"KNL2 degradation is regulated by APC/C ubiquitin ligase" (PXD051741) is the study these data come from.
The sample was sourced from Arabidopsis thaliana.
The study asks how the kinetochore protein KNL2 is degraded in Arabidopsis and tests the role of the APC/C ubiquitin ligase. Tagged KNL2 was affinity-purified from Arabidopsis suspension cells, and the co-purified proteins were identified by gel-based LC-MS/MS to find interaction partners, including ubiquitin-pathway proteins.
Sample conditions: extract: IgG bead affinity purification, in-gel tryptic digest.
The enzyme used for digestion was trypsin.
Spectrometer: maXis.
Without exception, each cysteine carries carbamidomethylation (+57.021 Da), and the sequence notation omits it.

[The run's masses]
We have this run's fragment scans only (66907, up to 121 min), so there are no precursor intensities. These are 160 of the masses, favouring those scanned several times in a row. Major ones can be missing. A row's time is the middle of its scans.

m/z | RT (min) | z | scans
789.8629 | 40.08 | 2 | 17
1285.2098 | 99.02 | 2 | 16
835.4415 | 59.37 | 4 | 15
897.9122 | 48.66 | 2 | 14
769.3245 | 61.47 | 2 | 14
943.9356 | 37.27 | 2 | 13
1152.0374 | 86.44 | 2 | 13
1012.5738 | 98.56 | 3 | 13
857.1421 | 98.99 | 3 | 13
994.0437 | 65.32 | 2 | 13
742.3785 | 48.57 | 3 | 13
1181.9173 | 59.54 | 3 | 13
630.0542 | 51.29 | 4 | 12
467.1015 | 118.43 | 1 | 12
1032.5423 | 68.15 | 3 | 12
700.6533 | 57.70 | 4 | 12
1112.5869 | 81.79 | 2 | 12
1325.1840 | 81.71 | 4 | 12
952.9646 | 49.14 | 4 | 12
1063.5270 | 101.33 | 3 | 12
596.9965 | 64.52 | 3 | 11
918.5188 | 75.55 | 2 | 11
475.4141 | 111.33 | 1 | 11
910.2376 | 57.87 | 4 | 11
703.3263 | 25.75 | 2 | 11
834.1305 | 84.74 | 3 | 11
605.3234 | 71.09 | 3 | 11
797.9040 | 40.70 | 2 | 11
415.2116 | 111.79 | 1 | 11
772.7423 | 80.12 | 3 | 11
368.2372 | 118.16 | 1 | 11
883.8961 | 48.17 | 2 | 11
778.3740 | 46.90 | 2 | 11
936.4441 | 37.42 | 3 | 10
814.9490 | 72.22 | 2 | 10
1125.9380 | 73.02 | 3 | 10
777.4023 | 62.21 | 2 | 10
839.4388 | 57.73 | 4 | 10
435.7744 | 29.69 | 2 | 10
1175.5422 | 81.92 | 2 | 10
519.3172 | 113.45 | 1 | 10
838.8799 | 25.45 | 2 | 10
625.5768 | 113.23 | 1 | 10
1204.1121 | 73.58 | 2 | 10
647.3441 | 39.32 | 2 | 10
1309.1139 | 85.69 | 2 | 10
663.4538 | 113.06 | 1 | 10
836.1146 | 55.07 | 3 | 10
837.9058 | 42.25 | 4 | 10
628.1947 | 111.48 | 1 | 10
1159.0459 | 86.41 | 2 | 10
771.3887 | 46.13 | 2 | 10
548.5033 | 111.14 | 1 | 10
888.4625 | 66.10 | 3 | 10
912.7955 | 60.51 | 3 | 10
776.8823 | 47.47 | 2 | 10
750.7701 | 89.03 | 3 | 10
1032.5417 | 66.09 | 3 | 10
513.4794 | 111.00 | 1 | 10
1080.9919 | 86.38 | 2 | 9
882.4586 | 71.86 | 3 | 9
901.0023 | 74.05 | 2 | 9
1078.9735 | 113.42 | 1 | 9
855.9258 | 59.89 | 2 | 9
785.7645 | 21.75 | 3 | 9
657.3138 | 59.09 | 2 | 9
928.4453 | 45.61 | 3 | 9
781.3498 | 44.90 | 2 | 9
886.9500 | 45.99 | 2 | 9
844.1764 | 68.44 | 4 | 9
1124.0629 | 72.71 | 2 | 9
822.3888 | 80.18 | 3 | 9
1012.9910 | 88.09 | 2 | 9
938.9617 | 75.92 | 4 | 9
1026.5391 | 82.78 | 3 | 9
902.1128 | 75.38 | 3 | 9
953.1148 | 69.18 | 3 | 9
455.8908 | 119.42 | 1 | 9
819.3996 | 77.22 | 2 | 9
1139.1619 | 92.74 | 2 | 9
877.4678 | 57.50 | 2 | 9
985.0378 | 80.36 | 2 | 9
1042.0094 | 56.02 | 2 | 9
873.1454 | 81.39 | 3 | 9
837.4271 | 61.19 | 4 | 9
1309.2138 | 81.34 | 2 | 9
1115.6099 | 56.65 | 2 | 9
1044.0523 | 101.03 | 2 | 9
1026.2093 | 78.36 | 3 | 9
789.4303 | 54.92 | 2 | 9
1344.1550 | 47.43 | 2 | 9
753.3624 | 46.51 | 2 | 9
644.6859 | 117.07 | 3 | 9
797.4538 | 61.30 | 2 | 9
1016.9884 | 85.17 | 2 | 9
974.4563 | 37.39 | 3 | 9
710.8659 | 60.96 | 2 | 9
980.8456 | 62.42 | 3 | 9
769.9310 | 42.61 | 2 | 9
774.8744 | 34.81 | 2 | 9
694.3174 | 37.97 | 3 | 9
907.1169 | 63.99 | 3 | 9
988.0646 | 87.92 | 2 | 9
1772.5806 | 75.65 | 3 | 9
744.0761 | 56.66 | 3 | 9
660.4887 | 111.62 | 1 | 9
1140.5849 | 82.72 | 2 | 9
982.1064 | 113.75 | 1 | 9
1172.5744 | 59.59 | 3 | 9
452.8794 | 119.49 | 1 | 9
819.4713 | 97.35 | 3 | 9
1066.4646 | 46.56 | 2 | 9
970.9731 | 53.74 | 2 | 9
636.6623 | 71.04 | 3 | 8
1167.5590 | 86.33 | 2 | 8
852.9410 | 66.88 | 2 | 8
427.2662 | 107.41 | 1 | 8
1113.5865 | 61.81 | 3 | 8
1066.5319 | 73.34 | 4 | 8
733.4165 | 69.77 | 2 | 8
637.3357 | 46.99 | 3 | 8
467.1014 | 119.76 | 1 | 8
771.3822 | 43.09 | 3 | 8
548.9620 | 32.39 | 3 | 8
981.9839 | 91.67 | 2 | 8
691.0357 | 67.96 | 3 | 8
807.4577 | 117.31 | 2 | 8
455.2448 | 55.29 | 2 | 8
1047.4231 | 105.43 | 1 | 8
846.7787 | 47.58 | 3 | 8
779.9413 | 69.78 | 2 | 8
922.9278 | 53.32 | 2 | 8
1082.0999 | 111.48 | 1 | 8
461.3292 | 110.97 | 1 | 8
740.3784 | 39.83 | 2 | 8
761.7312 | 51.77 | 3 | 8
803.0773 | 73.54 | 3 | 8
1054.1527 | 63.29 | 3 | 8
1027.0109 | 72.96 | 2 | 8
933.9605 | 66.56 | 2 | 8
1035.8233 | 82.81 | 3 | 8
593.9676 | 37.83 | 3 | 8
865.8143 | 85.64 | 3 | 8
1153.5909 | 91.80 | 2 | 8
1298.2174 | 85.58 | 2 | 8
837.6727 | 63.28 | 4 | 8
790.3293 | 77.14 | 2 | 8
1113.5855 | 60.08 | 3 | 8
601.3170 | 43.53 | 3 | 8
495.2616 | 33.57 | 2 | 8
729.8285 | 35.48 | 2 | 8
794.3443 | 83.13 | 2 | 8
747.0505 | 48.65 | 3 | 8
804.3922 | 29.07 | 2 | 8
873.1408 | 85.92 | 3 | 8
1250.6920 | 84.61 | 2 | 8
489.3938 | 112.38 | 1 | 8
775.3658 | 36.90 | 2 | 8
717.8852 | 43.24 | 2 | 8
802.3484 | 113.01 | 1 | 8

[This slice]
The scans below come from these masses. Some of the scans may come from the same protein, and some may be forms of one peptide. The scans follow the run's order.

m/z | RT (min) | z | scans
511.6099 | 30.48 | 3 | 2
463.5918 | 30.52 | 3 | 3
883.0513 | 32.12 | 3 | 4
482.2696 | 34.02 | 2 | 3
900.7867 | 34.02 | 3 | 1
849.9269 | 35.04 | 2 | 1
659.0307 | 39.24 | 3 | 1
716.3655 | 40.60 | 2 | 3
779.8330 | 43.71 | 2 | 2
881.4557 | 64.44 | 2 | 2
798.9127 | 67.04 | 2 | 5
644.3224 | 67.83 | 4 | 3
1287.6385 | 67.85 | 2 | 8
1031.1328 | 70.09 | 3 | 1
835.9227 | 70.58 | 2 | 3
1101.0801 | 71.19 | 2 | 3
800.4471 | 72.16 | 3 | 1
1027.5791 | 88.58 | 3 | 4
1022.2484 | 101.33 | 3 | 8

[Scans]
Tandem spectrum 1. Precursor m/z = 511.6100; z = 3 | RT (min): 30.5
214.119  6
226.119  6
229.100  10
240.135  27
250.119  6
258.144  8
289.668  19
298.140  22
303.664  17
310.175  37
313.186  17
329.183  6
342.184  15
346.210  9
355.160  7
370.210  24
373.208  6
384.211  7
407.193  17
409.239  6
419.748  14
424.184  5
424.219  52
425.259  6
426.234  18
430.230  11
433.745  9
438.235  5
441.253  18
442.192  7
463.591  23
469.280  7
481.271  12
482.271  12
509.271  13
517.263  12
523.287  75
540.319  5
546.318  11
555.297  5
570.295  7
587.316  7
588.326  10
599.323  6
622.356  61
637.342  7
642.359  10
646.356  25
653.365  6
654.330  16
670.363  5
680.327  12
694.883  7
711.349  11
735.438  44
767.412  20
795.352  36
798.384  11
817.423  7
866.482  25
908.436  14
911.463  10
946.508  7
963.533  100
First choice: SGPAEKPMIVVNYK (confidence 99%)
Source protein: Heat shock 70 kDa protein 3 (HSP70-3, O65719)
Peak annotations: 214.119 [a3] | 226.119 [GPA internal] | 229.100 [PM internal] | 240.135 [EK-H2O internal] | 258.144 [EK internal] | 298.140 [PAE internal] | 310.175 [y2] | 313.186 [VVN internal] | 329.183 [AEK internal] | 342.184 [PMI internal] | 355.160 [GPAE internal] | 407.193 [y3-NH3] | 424.184 [b5-H2O] | 424.219 [y3] | 426.234 [PAEK internal] | 433.745 [y7++] | 441.253 [PMIV internal] | 442.192 [b5] | 463.591 [y12+++] | 482.271 [y8++] | 523.287 [y4] | 540.319 [PMIVV internal] | 546.318 [y9++] | 555.297 [b11++] | 570.295 [b6] | 622.356 [y5] | 646.356 [y11++] | 654.330 [PAEKPM internal] | 694.883 [y12++] | 735.438 [y6] | 798.384 [b8] | 866.482 [y7] | 911.463 [b9] | 946.508 [y8-NH3] | 963.533 [y8]

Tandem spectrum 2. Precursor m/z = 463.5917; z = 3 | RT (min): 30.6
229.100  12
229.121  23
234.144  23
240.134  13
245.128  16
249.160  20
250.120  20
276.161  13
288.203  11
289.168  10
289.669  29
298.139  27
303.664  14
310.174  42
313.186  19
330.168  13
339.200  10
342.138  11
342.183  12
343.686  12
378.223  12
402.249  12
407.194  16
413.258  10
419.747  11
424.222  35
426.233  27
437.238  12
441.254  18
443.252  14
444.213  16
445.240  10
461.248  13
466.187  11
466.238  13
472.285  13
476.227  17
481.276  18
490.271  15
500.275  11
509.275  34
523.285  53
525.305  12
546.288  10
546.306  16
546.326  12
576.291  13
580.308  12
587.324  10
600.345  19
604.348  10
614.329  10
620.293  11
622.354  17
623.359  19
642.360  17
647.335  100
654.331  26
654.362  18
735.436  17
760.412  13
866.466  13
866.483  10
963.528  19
Relative to scan 1, the neutral mass is about 144.05 Da lighter. Recurring here: scan 1's y2, y3, y5, y6, y8 and y9++. Shifted by that mass: that scan's b5 to 298.139 (b3 here), b6 to 426.233 (b4 here), b8 to 654.331 (b6 here).
First choice: PAEKPMIVVNYK (confidence 99%)
Source protein: Heat shock 70 kDa protein 3 (HSP70-3, O65719)
Peak annotations: 298.139 [b3] | 310.174 [y2] | 313.186 [VVN internal] | 342.183 [PMI internal] | 407.194 [y3-NH3] | 424.222 [y3] | 426.233 [b4] | 441.254 [PMIV internal] | 523.285 [b5] | 546.326 [y9++] | 622.354 [y5] | 654.331 [b6] | 654.362 [PMIVVN internal] | 735.436 [y6] | 866.483 [b8] | 963.528 [y8]

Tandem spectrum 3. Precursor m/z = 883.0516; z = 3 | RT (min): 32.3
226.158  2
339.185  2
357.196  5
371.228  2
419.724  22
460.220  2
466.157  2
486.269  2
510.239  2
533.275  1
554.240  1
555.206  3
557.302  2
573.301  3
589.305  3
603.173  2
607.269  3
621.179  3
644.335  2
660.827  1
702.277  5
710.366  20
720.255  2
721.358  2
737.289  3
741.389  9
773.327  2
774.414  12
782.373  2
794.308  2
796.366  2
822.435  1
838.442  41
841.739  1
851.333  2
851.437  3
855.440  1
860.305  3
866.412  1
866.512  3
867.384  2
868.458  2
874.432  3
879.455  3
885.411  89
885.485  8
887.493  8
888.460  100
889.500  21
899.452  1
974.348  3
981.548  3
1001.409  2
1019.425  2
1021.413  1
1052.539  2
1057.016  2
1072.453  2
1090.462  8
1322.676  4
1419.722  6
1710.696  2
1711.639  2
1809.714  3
First choice: MYQGGEAGGPAAGGM(ox)DEDVPPSAGGAGPK (confidence 90%)
Source protein: Heat shock 70 kDa protein 3 (HSP70-3, O65719)
Peak annotations: 419.724 [y10++] | 486.269 [y6] | 557.302 [y7] | 644.335 [y8] | 737.289 [b7] | 741.389 [y9] | 794.308 [b8] | 838.442 [y10] | 851.333 [b9] | 1001.409 [b11-H2O] | 1019.425 [b11] | 1052.539 [y12] | 1072.453 [b12-H2O] | 1090.462 [b12] | 1809.714 [b19]

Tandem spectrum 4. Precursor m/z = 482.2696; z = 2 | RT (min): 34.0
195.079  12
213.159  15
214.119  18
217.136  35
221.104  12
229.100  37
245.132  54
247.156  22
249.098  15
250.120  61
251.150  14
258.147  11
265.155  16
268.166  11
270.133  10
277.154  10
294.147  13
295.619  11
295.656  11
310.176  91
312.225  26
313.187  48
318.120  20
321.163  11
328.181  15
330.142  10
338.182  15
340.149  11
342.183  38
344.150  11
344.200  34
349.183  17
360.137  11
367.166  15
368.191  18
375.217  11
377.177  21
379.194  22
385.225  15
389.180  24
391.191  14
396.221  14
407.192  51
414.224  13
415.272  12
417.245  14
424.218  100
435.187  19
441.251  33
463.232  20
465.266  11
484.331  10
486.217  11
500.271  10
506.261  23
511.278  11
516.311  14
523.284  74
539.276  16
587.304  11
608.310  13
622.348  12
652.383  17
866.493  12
Against scan 2, this peptide measures about 425.23 Da lighter. Recurring here: scan 2's y2, y3 and y5. Moved by the same mass: scan 2's b6 to 229.100 (b2 here), b8 to 441.251 (b4 here).
First choice: PMIVVNYK (confidence 99%)
Source protein: Heat shock 70 kDa protein 3 (HSP70-3, O65719)
Peak annotations: 229.100 [b2] | 310.176 [y2] | 312.225 [IVV internal] | 313.187 [VVN internal] | 342.183 [b3] | 344.200 [MIV internal] | 377.177 [VNY internal] | 407.192 [y3-NH3] | 424.218 [y3] | 441.251 [b4] | 506.261 [y4-NH3] | 523.284 [y4] | 622.348 [y5]

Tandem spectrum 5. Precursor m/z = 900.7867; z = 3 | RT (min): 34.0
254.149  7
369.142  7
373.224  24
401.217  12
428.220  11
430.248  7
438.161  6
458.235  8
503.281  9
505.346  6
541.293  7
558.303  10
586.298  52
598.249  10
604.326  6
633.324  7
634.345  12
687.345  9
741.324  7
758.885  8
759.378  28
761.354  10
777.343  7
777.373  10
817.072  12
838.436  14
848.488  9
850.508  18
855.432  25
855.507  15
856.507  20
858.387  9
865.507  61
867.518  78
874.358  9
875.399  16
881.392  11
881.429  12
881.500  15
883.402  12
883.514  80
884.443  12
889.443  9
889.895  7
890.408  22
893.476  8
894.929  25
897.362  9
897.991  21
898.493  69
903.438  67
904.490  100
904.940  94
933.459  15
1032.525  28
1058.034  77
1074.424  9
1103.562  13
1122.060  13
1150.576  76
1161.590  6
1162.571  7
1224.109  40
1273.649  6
First choice: GPVFGGAPIAAAAVSAPAQHSNSEHTQK (confidence 60%)
Source protein: UBP1-associated protein 2A (UBA2A, Q9LES2), if the peptide is right
Peak annotations: 254.149 [b3] | 373.224 [a4] | 401.217 [b4] | 458.235 [b5] | 558.303 [a7] | 586.298 [b7] | 761.354 [y14++] | 1058.034 [y21++] | 1122.060 [y23++] | 1150.576 [y24++] | 1224.109 [y25++] | 1273.649 [y26++]

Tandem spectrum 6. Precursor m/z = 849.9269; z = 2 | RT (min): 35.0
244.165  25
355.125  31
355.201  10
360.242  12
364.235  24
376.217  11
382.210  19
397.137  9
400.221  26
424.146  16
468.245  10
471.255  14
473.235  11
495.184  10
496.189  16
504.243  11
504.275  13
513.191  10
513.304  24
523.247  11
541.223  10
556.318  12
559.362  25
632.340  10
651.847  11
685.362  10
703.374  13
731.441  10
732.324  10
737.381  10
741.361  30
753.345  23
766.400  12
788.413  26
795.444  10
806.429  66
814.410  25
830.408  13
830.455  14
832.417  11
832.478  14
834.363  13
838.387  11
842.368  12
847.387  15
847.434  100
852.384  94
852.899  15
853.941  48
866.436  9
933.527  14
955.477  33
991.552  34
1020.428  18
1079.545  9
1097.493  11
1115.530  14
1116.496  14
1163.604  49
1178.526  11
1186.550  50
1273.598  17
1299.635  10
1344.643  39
First choice: ISGAALACTGPNNIDPK (confidence 90%)
Source protein: UMP kinase (At3g10030, Q94JR1)
Peak annotations: 244.165 [y2] | 382.210 [b5-H2O] | 400.221 [b5] | 513.304 [b6] | 741.361 [y15-NH3++] | 955.477 [y9] | 1186.550 [y11] | 1299.635 [y12]

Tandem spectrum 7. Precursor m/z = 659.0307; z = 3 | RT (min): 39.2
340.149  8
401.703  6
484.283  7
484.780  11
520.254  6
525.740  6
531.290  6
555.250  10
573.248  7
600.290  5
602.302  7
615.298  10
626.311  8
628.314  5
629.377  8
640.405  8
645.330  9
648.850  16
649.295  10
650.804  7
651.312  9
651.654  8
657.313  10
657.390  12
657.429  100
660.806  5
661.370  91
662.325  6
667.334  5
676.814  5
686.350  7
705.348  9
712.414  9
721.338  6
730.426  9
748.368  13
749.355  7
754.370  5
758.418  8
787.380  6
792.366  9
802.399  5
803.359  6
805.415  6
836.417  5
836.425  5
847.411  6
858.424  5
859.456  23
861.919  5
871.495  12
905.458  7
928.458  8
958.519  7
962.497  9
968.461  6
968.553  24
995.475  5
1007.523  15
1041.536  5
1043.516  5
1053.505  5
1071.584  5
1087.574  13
First choice: RYPLVTYNPGVQINNVK (confidence 90%)
Source protein: UMP kinase (At3g10030, Q94JR1)
Peak annotations: 484.780 [y9++] | 629.377 [b5] | 686.350 [b12-NH3++] | 712.414 [b6-H2O] | 730.426 [b6] | 871.495 [y8] | 968.553 [y9] | 1007.523 [b8]

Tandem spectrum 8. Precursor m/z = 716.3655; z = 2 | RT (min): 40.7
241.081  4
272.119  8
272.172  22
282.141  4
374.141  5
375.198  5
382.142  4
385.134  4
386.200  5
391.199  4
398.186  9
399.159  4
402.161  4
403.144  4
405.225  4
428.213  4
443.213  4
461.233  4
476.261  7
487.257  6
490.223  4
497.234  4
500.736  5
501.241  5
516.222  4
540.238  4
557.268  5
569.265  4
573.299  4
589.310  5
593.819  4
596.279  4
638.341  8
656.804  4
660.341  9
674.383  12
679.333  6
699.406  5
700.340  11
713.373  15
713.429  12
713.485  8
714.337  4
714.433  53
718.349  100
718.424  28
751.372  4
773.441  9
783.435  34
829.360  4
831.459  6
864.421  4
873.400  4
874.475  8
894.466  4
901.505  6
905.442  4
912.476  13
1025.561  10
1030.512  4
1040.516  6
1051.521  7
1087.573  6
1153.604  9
First choice: ALCGEQVGTLIDR (confidence 90%)
Source protein: UMP kinase (At3g10030, Q94JR1)
Peak annotations: 386.200 [y3-NH3] | 674.383 [y6] | 773.441 [y7] | 901.505 [y8] | 1087.573 [y10]

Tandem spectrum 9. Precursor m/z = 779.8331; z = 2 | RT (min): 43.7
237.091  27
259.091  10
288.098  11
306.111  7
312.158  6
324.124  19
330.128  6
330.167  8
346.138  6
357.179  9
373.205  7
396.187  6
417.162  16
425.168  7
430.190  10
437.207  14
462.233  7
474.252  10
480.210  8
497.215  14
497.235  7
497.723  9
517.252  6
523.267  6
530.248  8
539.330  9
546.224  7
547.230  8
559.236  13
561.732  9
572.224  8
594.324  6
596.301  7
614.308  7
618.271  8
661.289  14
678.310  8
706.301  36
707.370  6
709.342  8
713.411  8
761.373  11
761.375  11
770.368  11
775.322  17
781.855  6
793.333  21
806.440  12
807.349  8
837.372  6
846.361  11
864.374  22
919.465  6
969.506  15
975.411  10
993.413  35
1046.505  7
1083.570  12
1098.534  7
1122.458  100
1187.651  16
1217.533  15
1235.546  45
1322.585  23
First choice: GEDKEFSAEEISSM (confidence 99%)
Source protein: Heat shock 70 kDa protein 3 (HSP70-3, O65719)
Peak annotations: 237.091 [y2] | 259.091 [EE internal] | 306.111 [y3-H2O] | 312.158 [EIS-H2O internal] | 324.124 [y3] | 330.128 [AEE internal] | 330.167 [EIS internal] | 417.162 [SAEE internal] | 430.190 [b4] | 437.207 [y4] | 497.215 [b9++] | 559.236 [b5] | 561.732 [b10++] | 618.271 [b11++] | 678.310 [a6] | 706.301 [b6] | 775.322 [b7-H2O] | 793.333 [b7] | 846.361 [b8-H2O] | 864.374 [b8] | 975.411 [b9-H2O] | 993.413 [b9] | 1122.458 [b10] | 1217.533 [b11-H2O] | 1235.546 [b11] | 1322.585 [b12]

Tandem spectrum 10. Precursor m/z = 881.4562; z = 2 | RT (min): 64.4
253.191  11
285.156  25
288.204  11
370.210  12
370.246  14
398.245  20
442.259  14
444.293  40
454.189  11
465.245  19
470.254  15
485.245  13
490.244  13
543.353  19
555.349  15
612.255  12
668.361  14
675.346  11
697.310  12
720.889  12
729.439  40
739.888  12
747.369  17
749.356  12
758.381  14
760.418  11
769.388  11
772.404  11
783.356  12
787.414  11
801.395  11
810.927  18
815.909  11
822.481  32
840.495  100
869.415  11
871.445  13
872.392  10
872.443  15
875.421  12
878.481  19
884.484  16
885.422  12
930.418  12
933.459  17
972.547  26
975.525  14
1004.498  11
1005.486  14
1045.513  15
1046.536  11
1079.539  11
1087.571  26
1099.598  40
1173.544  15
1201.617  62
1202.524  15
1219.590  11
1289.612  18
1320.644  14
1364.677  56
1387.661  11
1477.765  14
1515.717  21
First choice: VNALYNDGWWVGVIR (confidence 99%)
Source protein: Protein AGENET DOMAIN (AGD)-CONTAINING P1 (AGDP1, Q500V5)
Peak annotations: 285.156 [b3] | 288.204 [y2] | 370.246 [y3-NH3] | 398.245 [b4] | 444.293 [y4] | 675.346 [b6] | 729.439 [y6] | 872.443 [precursor-H2O++] | 972.547 [y8] | 1087.571 [y9] | 1201.617 [y10] | 1202.524 [b10-NH3] | 1364.677 [y11] | 1477.765 [y12]
Likely also present: THGYLAPIIDQLTNTALDSEVTNR (3+, m/z 881.45): 933.459 [y8] | 1004.498 [y9] | 1219.590 [y11] | 1320.644 [y12]

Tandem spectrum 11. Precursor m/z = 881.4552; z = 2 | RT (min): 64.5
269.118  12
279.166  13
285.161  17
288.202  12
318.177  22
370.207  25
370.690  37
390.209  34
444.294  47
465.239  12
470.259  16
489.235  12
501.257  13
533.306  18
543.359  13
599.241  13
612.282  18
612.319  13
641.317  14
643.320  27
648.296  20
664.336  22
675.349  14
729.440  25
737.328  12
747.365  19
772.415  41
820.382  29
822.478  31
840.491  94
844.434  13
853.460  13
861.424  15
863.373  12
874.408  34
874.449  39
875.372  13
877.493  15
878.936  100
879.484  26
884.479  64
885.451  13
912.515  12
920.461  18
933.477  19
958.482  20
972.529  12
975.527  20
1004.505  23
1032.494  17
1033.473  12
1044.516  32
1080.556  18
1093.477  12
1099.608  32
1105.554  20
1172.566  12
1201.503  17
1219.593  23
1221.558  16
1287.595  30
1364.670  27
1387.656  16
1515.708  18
The same precursor as scan 10 and at about the same time. Recurring here: that scan's b3, b6, y2, y4, y6, y8 and y11.
First choice: VNALYNDGWWVGVIR (confidence 90%)
Source protein: Protein AGENET DOMAIN (AGD)-CONTAINING P1 (AGDP1, Q500V5)
Peak annotations: 285.161 [b3] | 288.202 [y2] | 444.294 [y4] | 543.359 [y5] | 675.349 [b6] | 729.440 [y6] | 972.529 [y8] | 1033.473 [b9] | 1364.670 [y11]
Likely also present: THGYLAPIIDQLTNTALDSEVTNR (3+, m/z 881.45): 390.209 [y3] | 643.320 [b6] | 820.382 [y7] | 853.460 [b8] | 1004.505 [y9] | 1105.554 [y10] | 1219.593 [y11]

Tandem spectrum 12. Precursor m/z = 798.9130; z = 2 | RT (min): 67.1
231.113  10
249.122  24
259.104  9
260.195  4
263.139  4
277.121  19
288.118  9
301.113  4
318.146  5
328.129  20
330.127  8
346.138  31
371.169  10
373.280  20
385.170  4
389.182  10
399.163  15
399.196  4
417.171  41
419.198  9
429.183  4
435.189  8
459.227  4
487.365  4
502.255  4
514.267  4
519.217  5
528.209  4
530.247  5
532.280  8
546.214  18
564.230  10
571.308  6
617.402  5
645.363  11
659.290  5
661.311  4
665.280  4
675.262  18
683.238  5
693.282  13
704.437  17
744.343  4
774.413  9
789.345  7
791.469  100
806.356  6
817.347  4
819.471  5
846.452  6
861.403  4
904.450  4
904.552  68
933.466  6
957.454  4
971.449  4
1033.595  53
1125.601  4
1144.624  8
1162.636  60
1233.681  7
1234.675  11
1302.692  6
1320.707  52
First choice: EFSAEEISSMILIK (confidence 99%)
Source protein: Heat shock 70 kDa protein 3 (HSP70-3, O65719)
Peak annotations: 249.122 [a2] | 260.195 [y2] | 277.121 [b2] | 288.118 [SAE internal] | 330.127 [AEE internal] | 346.138 [b3-H2O] | 373.280 [y3] | 419.198 [ISSM internal] | 435.189 [b4] | 546.214 [b5-H2O] | 564.230 [b5] | 617.402 [y5] | 675.262 [b6-H2O] | 704.437 [y6] | 791.469 [y7] | 806.356 [b7] | 904.552 [y8] | 1033.595 [y9] | 1144.624 [y10-H2O] | 1162.636 [y10] | 1233.681 [y11] | 1302.692 [y12-H2O] | 1320.707 [y12]

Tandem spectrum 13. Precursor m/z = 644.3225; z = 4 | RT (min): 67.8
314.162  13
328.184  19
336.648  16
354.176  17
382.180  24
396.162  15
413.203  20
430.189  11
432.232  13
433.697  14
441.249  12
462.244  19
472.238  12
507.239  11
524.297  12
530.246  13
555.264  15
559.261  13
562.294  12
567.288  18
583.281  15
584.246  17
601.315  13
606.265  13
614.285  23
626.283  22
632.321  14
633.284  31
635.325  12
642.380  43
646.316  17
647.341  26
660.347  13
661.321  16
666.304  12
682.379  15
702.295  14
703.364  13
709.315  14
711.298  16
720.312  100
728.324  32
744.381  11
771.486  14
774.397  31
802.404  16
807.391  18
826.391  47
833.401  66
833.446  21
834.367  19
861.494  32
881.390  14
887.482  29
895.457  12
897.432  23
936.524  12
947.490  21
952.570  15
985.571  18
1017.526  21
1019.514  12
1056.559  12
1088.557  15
First choice: SINPDEAVAYGAAVQAAILSGEGNEK (confidence 90%)
Source protein: Heat shock 70 kDa protein 3 (HSP70-3, O65719) (or a close relative)
Peak annotations: 430.189 [y4-NH3] | 633.284 [y6] | 709.315 [b7-H2O] | 720.312 [y7] | 826.391 [b8] | 833.401 [y8] | 897.432 [b9] | 1017.526 [y10] | 1088.557 [y11]

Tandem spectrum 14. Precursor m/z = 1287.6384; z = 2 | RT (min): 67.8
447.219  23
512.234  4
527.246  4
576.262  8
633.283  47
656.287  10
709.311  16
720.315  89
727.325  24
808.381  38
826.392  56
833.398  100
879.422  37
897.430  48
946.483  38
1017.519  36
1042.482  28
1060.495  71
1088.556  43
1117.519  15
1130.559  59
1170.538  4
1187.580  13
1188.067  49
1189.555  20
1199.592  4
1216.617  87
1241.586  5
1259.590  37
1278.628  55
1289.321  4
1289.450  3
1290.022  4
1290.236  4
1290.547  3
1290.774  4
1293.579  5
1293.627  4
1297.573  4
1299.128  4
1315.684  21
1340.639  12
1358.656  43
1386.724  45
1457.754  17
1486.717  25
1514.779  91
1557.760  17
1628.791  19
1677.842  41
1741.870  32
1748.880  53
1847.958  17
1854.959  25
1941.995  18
Same neutral mass as scan 13, at another charge and at about the same time. Shared peaks include that scan's b8, b9, y6, y7, y8, y10 and y11.
First choice: SINPDEAVAYGAAVQAAILSGEGNEK (confidence 99%)
Source protein: Heat shock 70 kDa protein 3 (HSP70-3, O65719) (or a close relative)
Peak annotations: 447.219 [y4] | 512.234 [PDEAV internal] | 527.246 [b5] | 576.262 [y5] | 633.283 [y6] | 656.287 [b6] | 709.311 [b7-H2O] | 720.315 [y7] | 727.325 [b7] | 808.381 [b8-H2O] | 826.392 [b8] | 833.398 [y8] | 879.422 [b9-H2O] | 897.430 [b9] | 946.483 [y9] | 1017.519 [y10] | 1042.482 [b10-H2O] | 1060.495 [b10] | 1088.556 [y11] | 1117.519 [b11] | 1130.559 [y23++] | 1170.538 [b12-H2O] | 1187.580 [y24++] | 1199.592 [y12-NH3] | 1216.617 [y12] | 1241.586 [b13-H2O] | 1259.590 [b13] | 1278.628 [precursor-H2O++] | 1315.684 [y13] | 1340.639 [b14-H2O] | 1358.656 [b14] | 1386.724 [y14] | 1457.754 [y15] | 1486.717 [b15] | 1514.779 [y16] | 1557.760 [b16] | 1628.791 [b17] | 1677.842 [y17] | 1741.870 [b18] | 1748.880 [y18] | 1847.958 [y19] | 1854.959 [b19] | 1941.995 [b20]

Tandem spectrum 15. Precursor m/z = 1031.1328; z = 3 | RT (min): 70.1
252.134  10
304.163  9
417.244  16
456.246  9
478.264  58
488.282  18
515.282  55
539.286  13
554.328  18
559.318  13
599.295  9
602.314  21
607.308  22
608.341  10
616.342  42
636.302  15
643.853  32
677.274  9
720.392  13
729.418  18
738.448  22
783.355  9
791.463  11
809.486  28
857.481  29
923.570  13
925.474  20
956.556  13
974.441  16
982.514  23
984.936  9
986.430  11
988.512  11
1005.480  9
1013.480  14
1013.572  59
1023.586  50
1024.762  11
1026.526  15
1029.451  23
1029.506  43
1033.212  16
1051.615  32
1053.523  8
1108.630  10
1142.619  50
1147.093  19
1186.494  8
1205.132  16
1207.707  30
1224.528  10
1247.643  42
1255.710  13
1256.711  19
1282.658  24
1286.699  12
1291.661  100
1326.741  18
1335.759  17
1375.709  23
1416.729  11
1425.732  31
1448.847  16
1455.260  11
First choice: IEAAATSGSGNQEDDDDEPIQDLLEPFSK (confidence 90%)
Source protein: UBP1-associated protein 2A (UBA2A, Q9LES2)
Peak annotations: 417.244 [y7++] | 456.246 [b5] | 478.264 [y4] | 539.286 [b6-H2O] | 607.308 [y5] | 643.853 [y11++] | 720.392 [y6] | 1224.528 [y22++] | 1286.699 [y11]

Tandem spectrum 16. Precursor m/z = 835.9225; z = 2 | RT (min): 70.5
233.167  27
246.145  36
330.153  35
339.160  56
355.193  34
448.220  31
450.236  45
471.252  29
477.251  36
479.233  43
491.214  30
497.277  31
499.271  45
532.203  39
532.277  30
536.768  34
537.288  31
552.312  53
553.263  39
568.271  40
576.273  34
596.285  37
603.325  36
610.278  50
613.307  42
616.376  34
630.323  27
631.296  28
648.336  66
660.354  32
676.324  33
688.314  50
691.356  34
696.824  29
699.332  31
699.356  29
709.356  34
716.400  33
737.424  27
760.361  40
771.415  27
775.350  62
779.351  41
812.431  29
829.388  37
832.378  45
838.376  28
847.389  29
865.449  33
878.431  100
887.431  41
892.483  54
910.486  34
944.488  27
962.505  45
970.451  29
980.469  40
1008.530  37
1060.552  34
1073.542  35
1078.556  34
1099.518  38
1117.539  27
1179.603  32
First choice: TFAQTVSNIVGSYGLN (confidence 90%)
Source protein: Trafficking protein particle complex subunit 2-like protein (At2g20930, A0A178VLL4)
Peak annotations: 246.145 [y2] | 448.220 [b4] | 553.263 [y5] | 610.278 [y6] | 630.323 [b6-H2O] | 648.336 [b6] | 709.356 [y7] | 832.378 [b8-NH3] | 944.488 [b9-H2O] | 962.505 [b9]

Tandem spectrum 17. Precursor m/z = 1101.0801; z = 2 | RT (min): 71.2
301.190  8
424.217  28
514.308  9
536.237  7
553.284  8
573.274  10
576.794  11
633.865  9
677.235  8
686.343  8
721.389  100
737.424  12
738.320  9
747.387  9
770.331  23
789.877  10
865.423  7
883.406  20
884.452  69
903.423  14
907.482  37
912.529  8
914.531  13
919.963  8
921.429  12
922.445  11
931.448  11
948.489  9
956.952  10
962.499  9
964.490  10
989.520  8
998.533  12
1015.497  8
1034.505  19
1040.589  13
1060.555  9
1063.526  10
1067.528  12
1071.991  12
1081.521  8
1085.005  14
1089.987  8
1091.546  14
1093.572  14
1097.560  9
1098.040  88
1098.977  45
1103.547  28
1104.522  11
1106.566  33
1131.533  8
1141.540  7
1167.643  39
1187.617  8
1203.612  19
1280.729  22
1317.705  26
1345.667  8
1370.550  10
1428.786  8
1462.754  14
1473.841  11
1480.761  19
First choice: SGTTLNEAFLGLLYPTVNYK (confidence 90%)
Source protein: Trafficking protein particle complex subunit 2-like protein (At2g20930, A0A178VLL4)
Peak annotations: 424.217 [y3] | 721.389 [y6] | 884.452 [y7] | 903.423 [b9-H2O] | 921.429 [b9] | 1034.505 [b10] | 1091.546 [b11] | 1167.643 [y10] | 1280.729 [y11] | 1317.705 [b13] | 1462.754 [b14-H2O] | 1480.761 [b14]

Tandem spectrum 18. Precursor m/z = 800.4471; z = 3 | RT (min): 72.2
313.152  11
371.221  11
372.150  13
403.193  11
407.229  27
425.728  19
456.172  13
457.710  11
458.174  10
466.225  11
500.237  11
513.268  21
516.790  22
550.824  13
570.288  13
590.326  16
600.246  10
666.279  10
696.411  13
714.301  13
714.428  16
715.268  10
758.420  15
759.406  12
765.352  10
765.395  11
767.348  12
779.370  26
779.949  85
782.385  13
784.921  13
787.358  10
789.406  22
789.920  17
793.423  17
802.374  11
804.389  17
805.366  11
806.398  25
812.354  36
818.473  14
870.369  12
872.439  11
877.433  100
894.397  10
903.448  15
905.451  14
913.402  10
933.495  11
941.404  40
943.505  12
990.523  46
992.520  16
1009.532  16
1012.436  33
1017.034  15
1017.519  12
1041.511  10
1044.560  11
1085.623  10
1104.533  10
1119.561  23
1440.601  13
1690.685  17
First choice: VVIFGGIGATLGNPLLSSDASAALR (confidence 60%)
Source protein: UMP kinase (At3g10030, Q94JR1), if the peptide is right
Peak annotations: 784.921 [y16-NH3++] | 793.423 [y16++] | 877.433 [y9] | 933.495 [y20-H2O++] | 990.523 [y10] | 1044.560 [y22++] | 1085.623 [b12]

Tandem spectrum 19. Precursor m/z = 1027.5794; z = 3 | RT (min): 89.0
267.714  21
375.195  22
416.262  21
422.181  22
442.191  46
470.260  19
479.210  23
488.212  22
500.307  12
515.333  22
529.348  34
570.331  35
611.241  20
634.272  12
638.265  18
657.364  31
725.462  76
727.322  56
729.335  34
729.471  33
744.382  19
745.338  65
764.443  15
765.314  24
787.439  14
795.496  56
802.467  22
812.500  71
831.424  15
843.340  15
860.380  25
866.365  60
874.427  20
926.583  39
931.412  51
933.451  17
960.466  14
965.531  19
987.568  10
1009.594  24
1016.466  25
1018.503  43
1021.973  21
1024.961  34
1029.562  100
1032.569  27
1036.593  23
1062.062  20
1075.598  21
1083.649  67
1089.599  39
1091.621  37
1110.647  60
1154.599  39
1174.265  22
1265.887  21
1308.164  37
First choice: VQDLLLLDVTPLSLGLETAGGVM(ox)TVLIQR (confidence 90%)
Source protein: Heat shock 70 kDa protein 3 (HSP70-3, O65719)
Peak annotations: 416.262 [y3] | 529.348 [y4] | 729.471 [y6] | 795.496 [b7] | 812.500 [y7-CH4SO] | 1009.594 [b9] | 1032.569 [y9] | 1036.593 [y20++] | 1089.599 [y10] | 1110.647 [b10]

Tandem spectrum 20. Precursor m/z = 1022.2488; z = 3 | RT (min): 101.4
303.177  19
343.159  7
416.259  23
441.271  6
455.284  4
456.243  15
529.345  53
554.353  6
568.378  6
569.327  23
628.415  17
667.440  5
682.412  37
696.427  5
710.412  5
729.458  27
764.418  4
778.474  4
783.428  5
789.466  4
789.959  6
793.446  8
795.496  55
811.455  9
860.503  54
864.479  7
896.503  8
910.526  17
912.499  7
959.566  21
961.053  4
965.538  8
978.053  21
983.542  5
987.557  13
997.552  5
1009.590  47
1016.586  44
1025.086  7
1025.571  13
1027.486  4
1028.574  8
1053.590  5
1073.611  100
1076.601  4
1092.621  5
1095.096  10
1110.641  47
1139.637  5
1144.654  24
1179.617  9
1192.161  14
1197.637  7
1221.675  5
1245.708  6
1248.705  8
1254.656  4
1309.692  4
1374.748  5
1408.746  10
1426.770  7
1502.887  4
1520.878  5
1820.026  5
Compared with scan 19, the neutral mass is about 15.99 Da lighter. Recurring here: that scan's b7, b9, b10, y3, y4 and y6. Moved by the same mass, divided by the ion's charge: scan 19's y9 to 1016.586, y10 to 1073.611, y20++ to 1028.574.
First choice: VQDLLLLDVTPLSLGLETAGGVMTVLIQR (confidence 99%)
Source protein: Heat shock 70 kDa protein 3 (HSP70-3, O65719)
Peak annotations: 303.177 [y2] | 343.159 [b3] | 416.259 [y3] | 441.271 [LLDV internal] | 455.284 [DLLL internal] | 456.243 [b4] | 529.345 [y4] | 569.327 [b5] | 628.415 [y5] | 682.412 [b6] | 729.458 [y6] | 764.418 [y15-NH3++] | 778.474 [b7-NH3] | 795.496 [b7] | 860.503 [y7] | 864.479 [y17-NH3++] | 910.526 [b8] | 959.566 [y8] | 978.053 [y19++] | 1009.590 [b9] | 1016.586 [y9] | 1028.574 [y20++] | 1073.611 [y10] | 1092.621 [b10-H2O] | 1110.641 [b10] | 1144.654 [y11] | 1192.161 [y23++] | 1245.708 [y12] | 1248.705 [y24++] | 1374.748 [y13] | 1502.887 [b14-H2O] | 1520.878 [b14] | 1820.026 [b17]

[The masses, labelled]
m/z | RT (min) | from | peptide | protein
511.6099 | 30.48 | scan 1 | SGPAEKPMIVVNYK | HSP70-3
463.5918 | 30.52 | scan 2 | PAEKPMIVVNYK | HSP70-3
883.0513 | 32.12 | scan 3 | MYQGGEAGGPAAGGM(ox)DEDVPPSAGGAGPK | HSP70-3
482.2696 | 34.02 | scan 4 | PMIVVNYK | HSP70-3
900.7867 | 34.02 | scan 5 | GPVFGGAPIAAAAVSAPAQHSNSEHTQK (uncertain) | UBA2A, if the peptide is right
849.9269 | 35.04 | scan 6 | ISGAALACTGPNNIDPK | UMP kinase (Q94JR1)
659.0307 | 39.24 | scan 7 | RYPLVTYNPGVQINNVK | UMP kinase (Q94JR1)
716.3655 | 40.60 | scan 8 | ALCGEQVGTLIDR | UMP kinase (Q94JR1)
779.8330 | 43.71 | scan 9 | GEDKEFSAEEISSM | HSP70-3
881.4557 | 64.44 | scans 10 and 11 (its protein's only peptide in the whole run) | VNALYNDGWWVGVIR | AGDP1 (rests on one peptide)
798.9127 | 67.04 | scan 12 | EFSAEEISSMILIK | HSP70-3
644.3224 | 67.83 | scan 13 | SINPDEAVAYGAAVQAAILSGEGNEK | HSP70-3 (or a close relative)
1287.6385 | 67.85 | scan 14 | SINPDEAVAYGAAVQAAILSGEGNEK | HSP70-3 (or a close relative)
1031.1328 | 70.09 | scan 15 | IEAAATSGSGNQEDDDDEPIQDLLEPFSK | UBA2A
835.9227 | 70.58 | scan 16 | TFAQTVSNIVGSYGLN | Trafficking protein particle complex subunit 2-like protein (A0A178VLL4)
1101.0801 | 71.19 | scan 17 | SGTTLNEAFLGLLYPTVNYK | Trafficking protein particle complex subunit 2-like protein (A0A178VLL4)
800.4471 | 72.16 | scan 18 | VVIFGGIGATLGNPLLSSDASAALR (uncertain) | UMP kinase (Q94JR1), if the peptide is right
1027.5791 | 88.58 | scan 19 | VQDLLLLDVTPLSLGLETAGGVM(ox)TVLIQR | HSP70-3
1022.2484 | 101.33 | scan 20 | VQDLLLLDVTPLSLGLETAGGVMTVLIQR | HSP70-3

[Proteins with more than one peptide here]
- Scans 1, 2, 3, 4, 9, 12, 13, 14, 19 and 20: 8 peptides of Heat shock 70 kDa protein 3 (HSP70-3, O65719). These scans cover residues 99-130, 368-422 and 616-644 of its 649 residues. 1 of the peptides could also come from a close relative.
- Scans 6, 7 and 8: 3 peptides of UMP kinase (At3g10030, Q94JR1). These scans cover residues 277-293, 309-325 and 524-536 of its 542 residues. Scan 18 may belong here too.
- Scans 16 and 17: 2 peptides of Trafficking protein particle complex subunit 2-like protein (At2g20930, A0A178VLL4). These scans cover residues 50-69 and 125-140 of its 140 residues.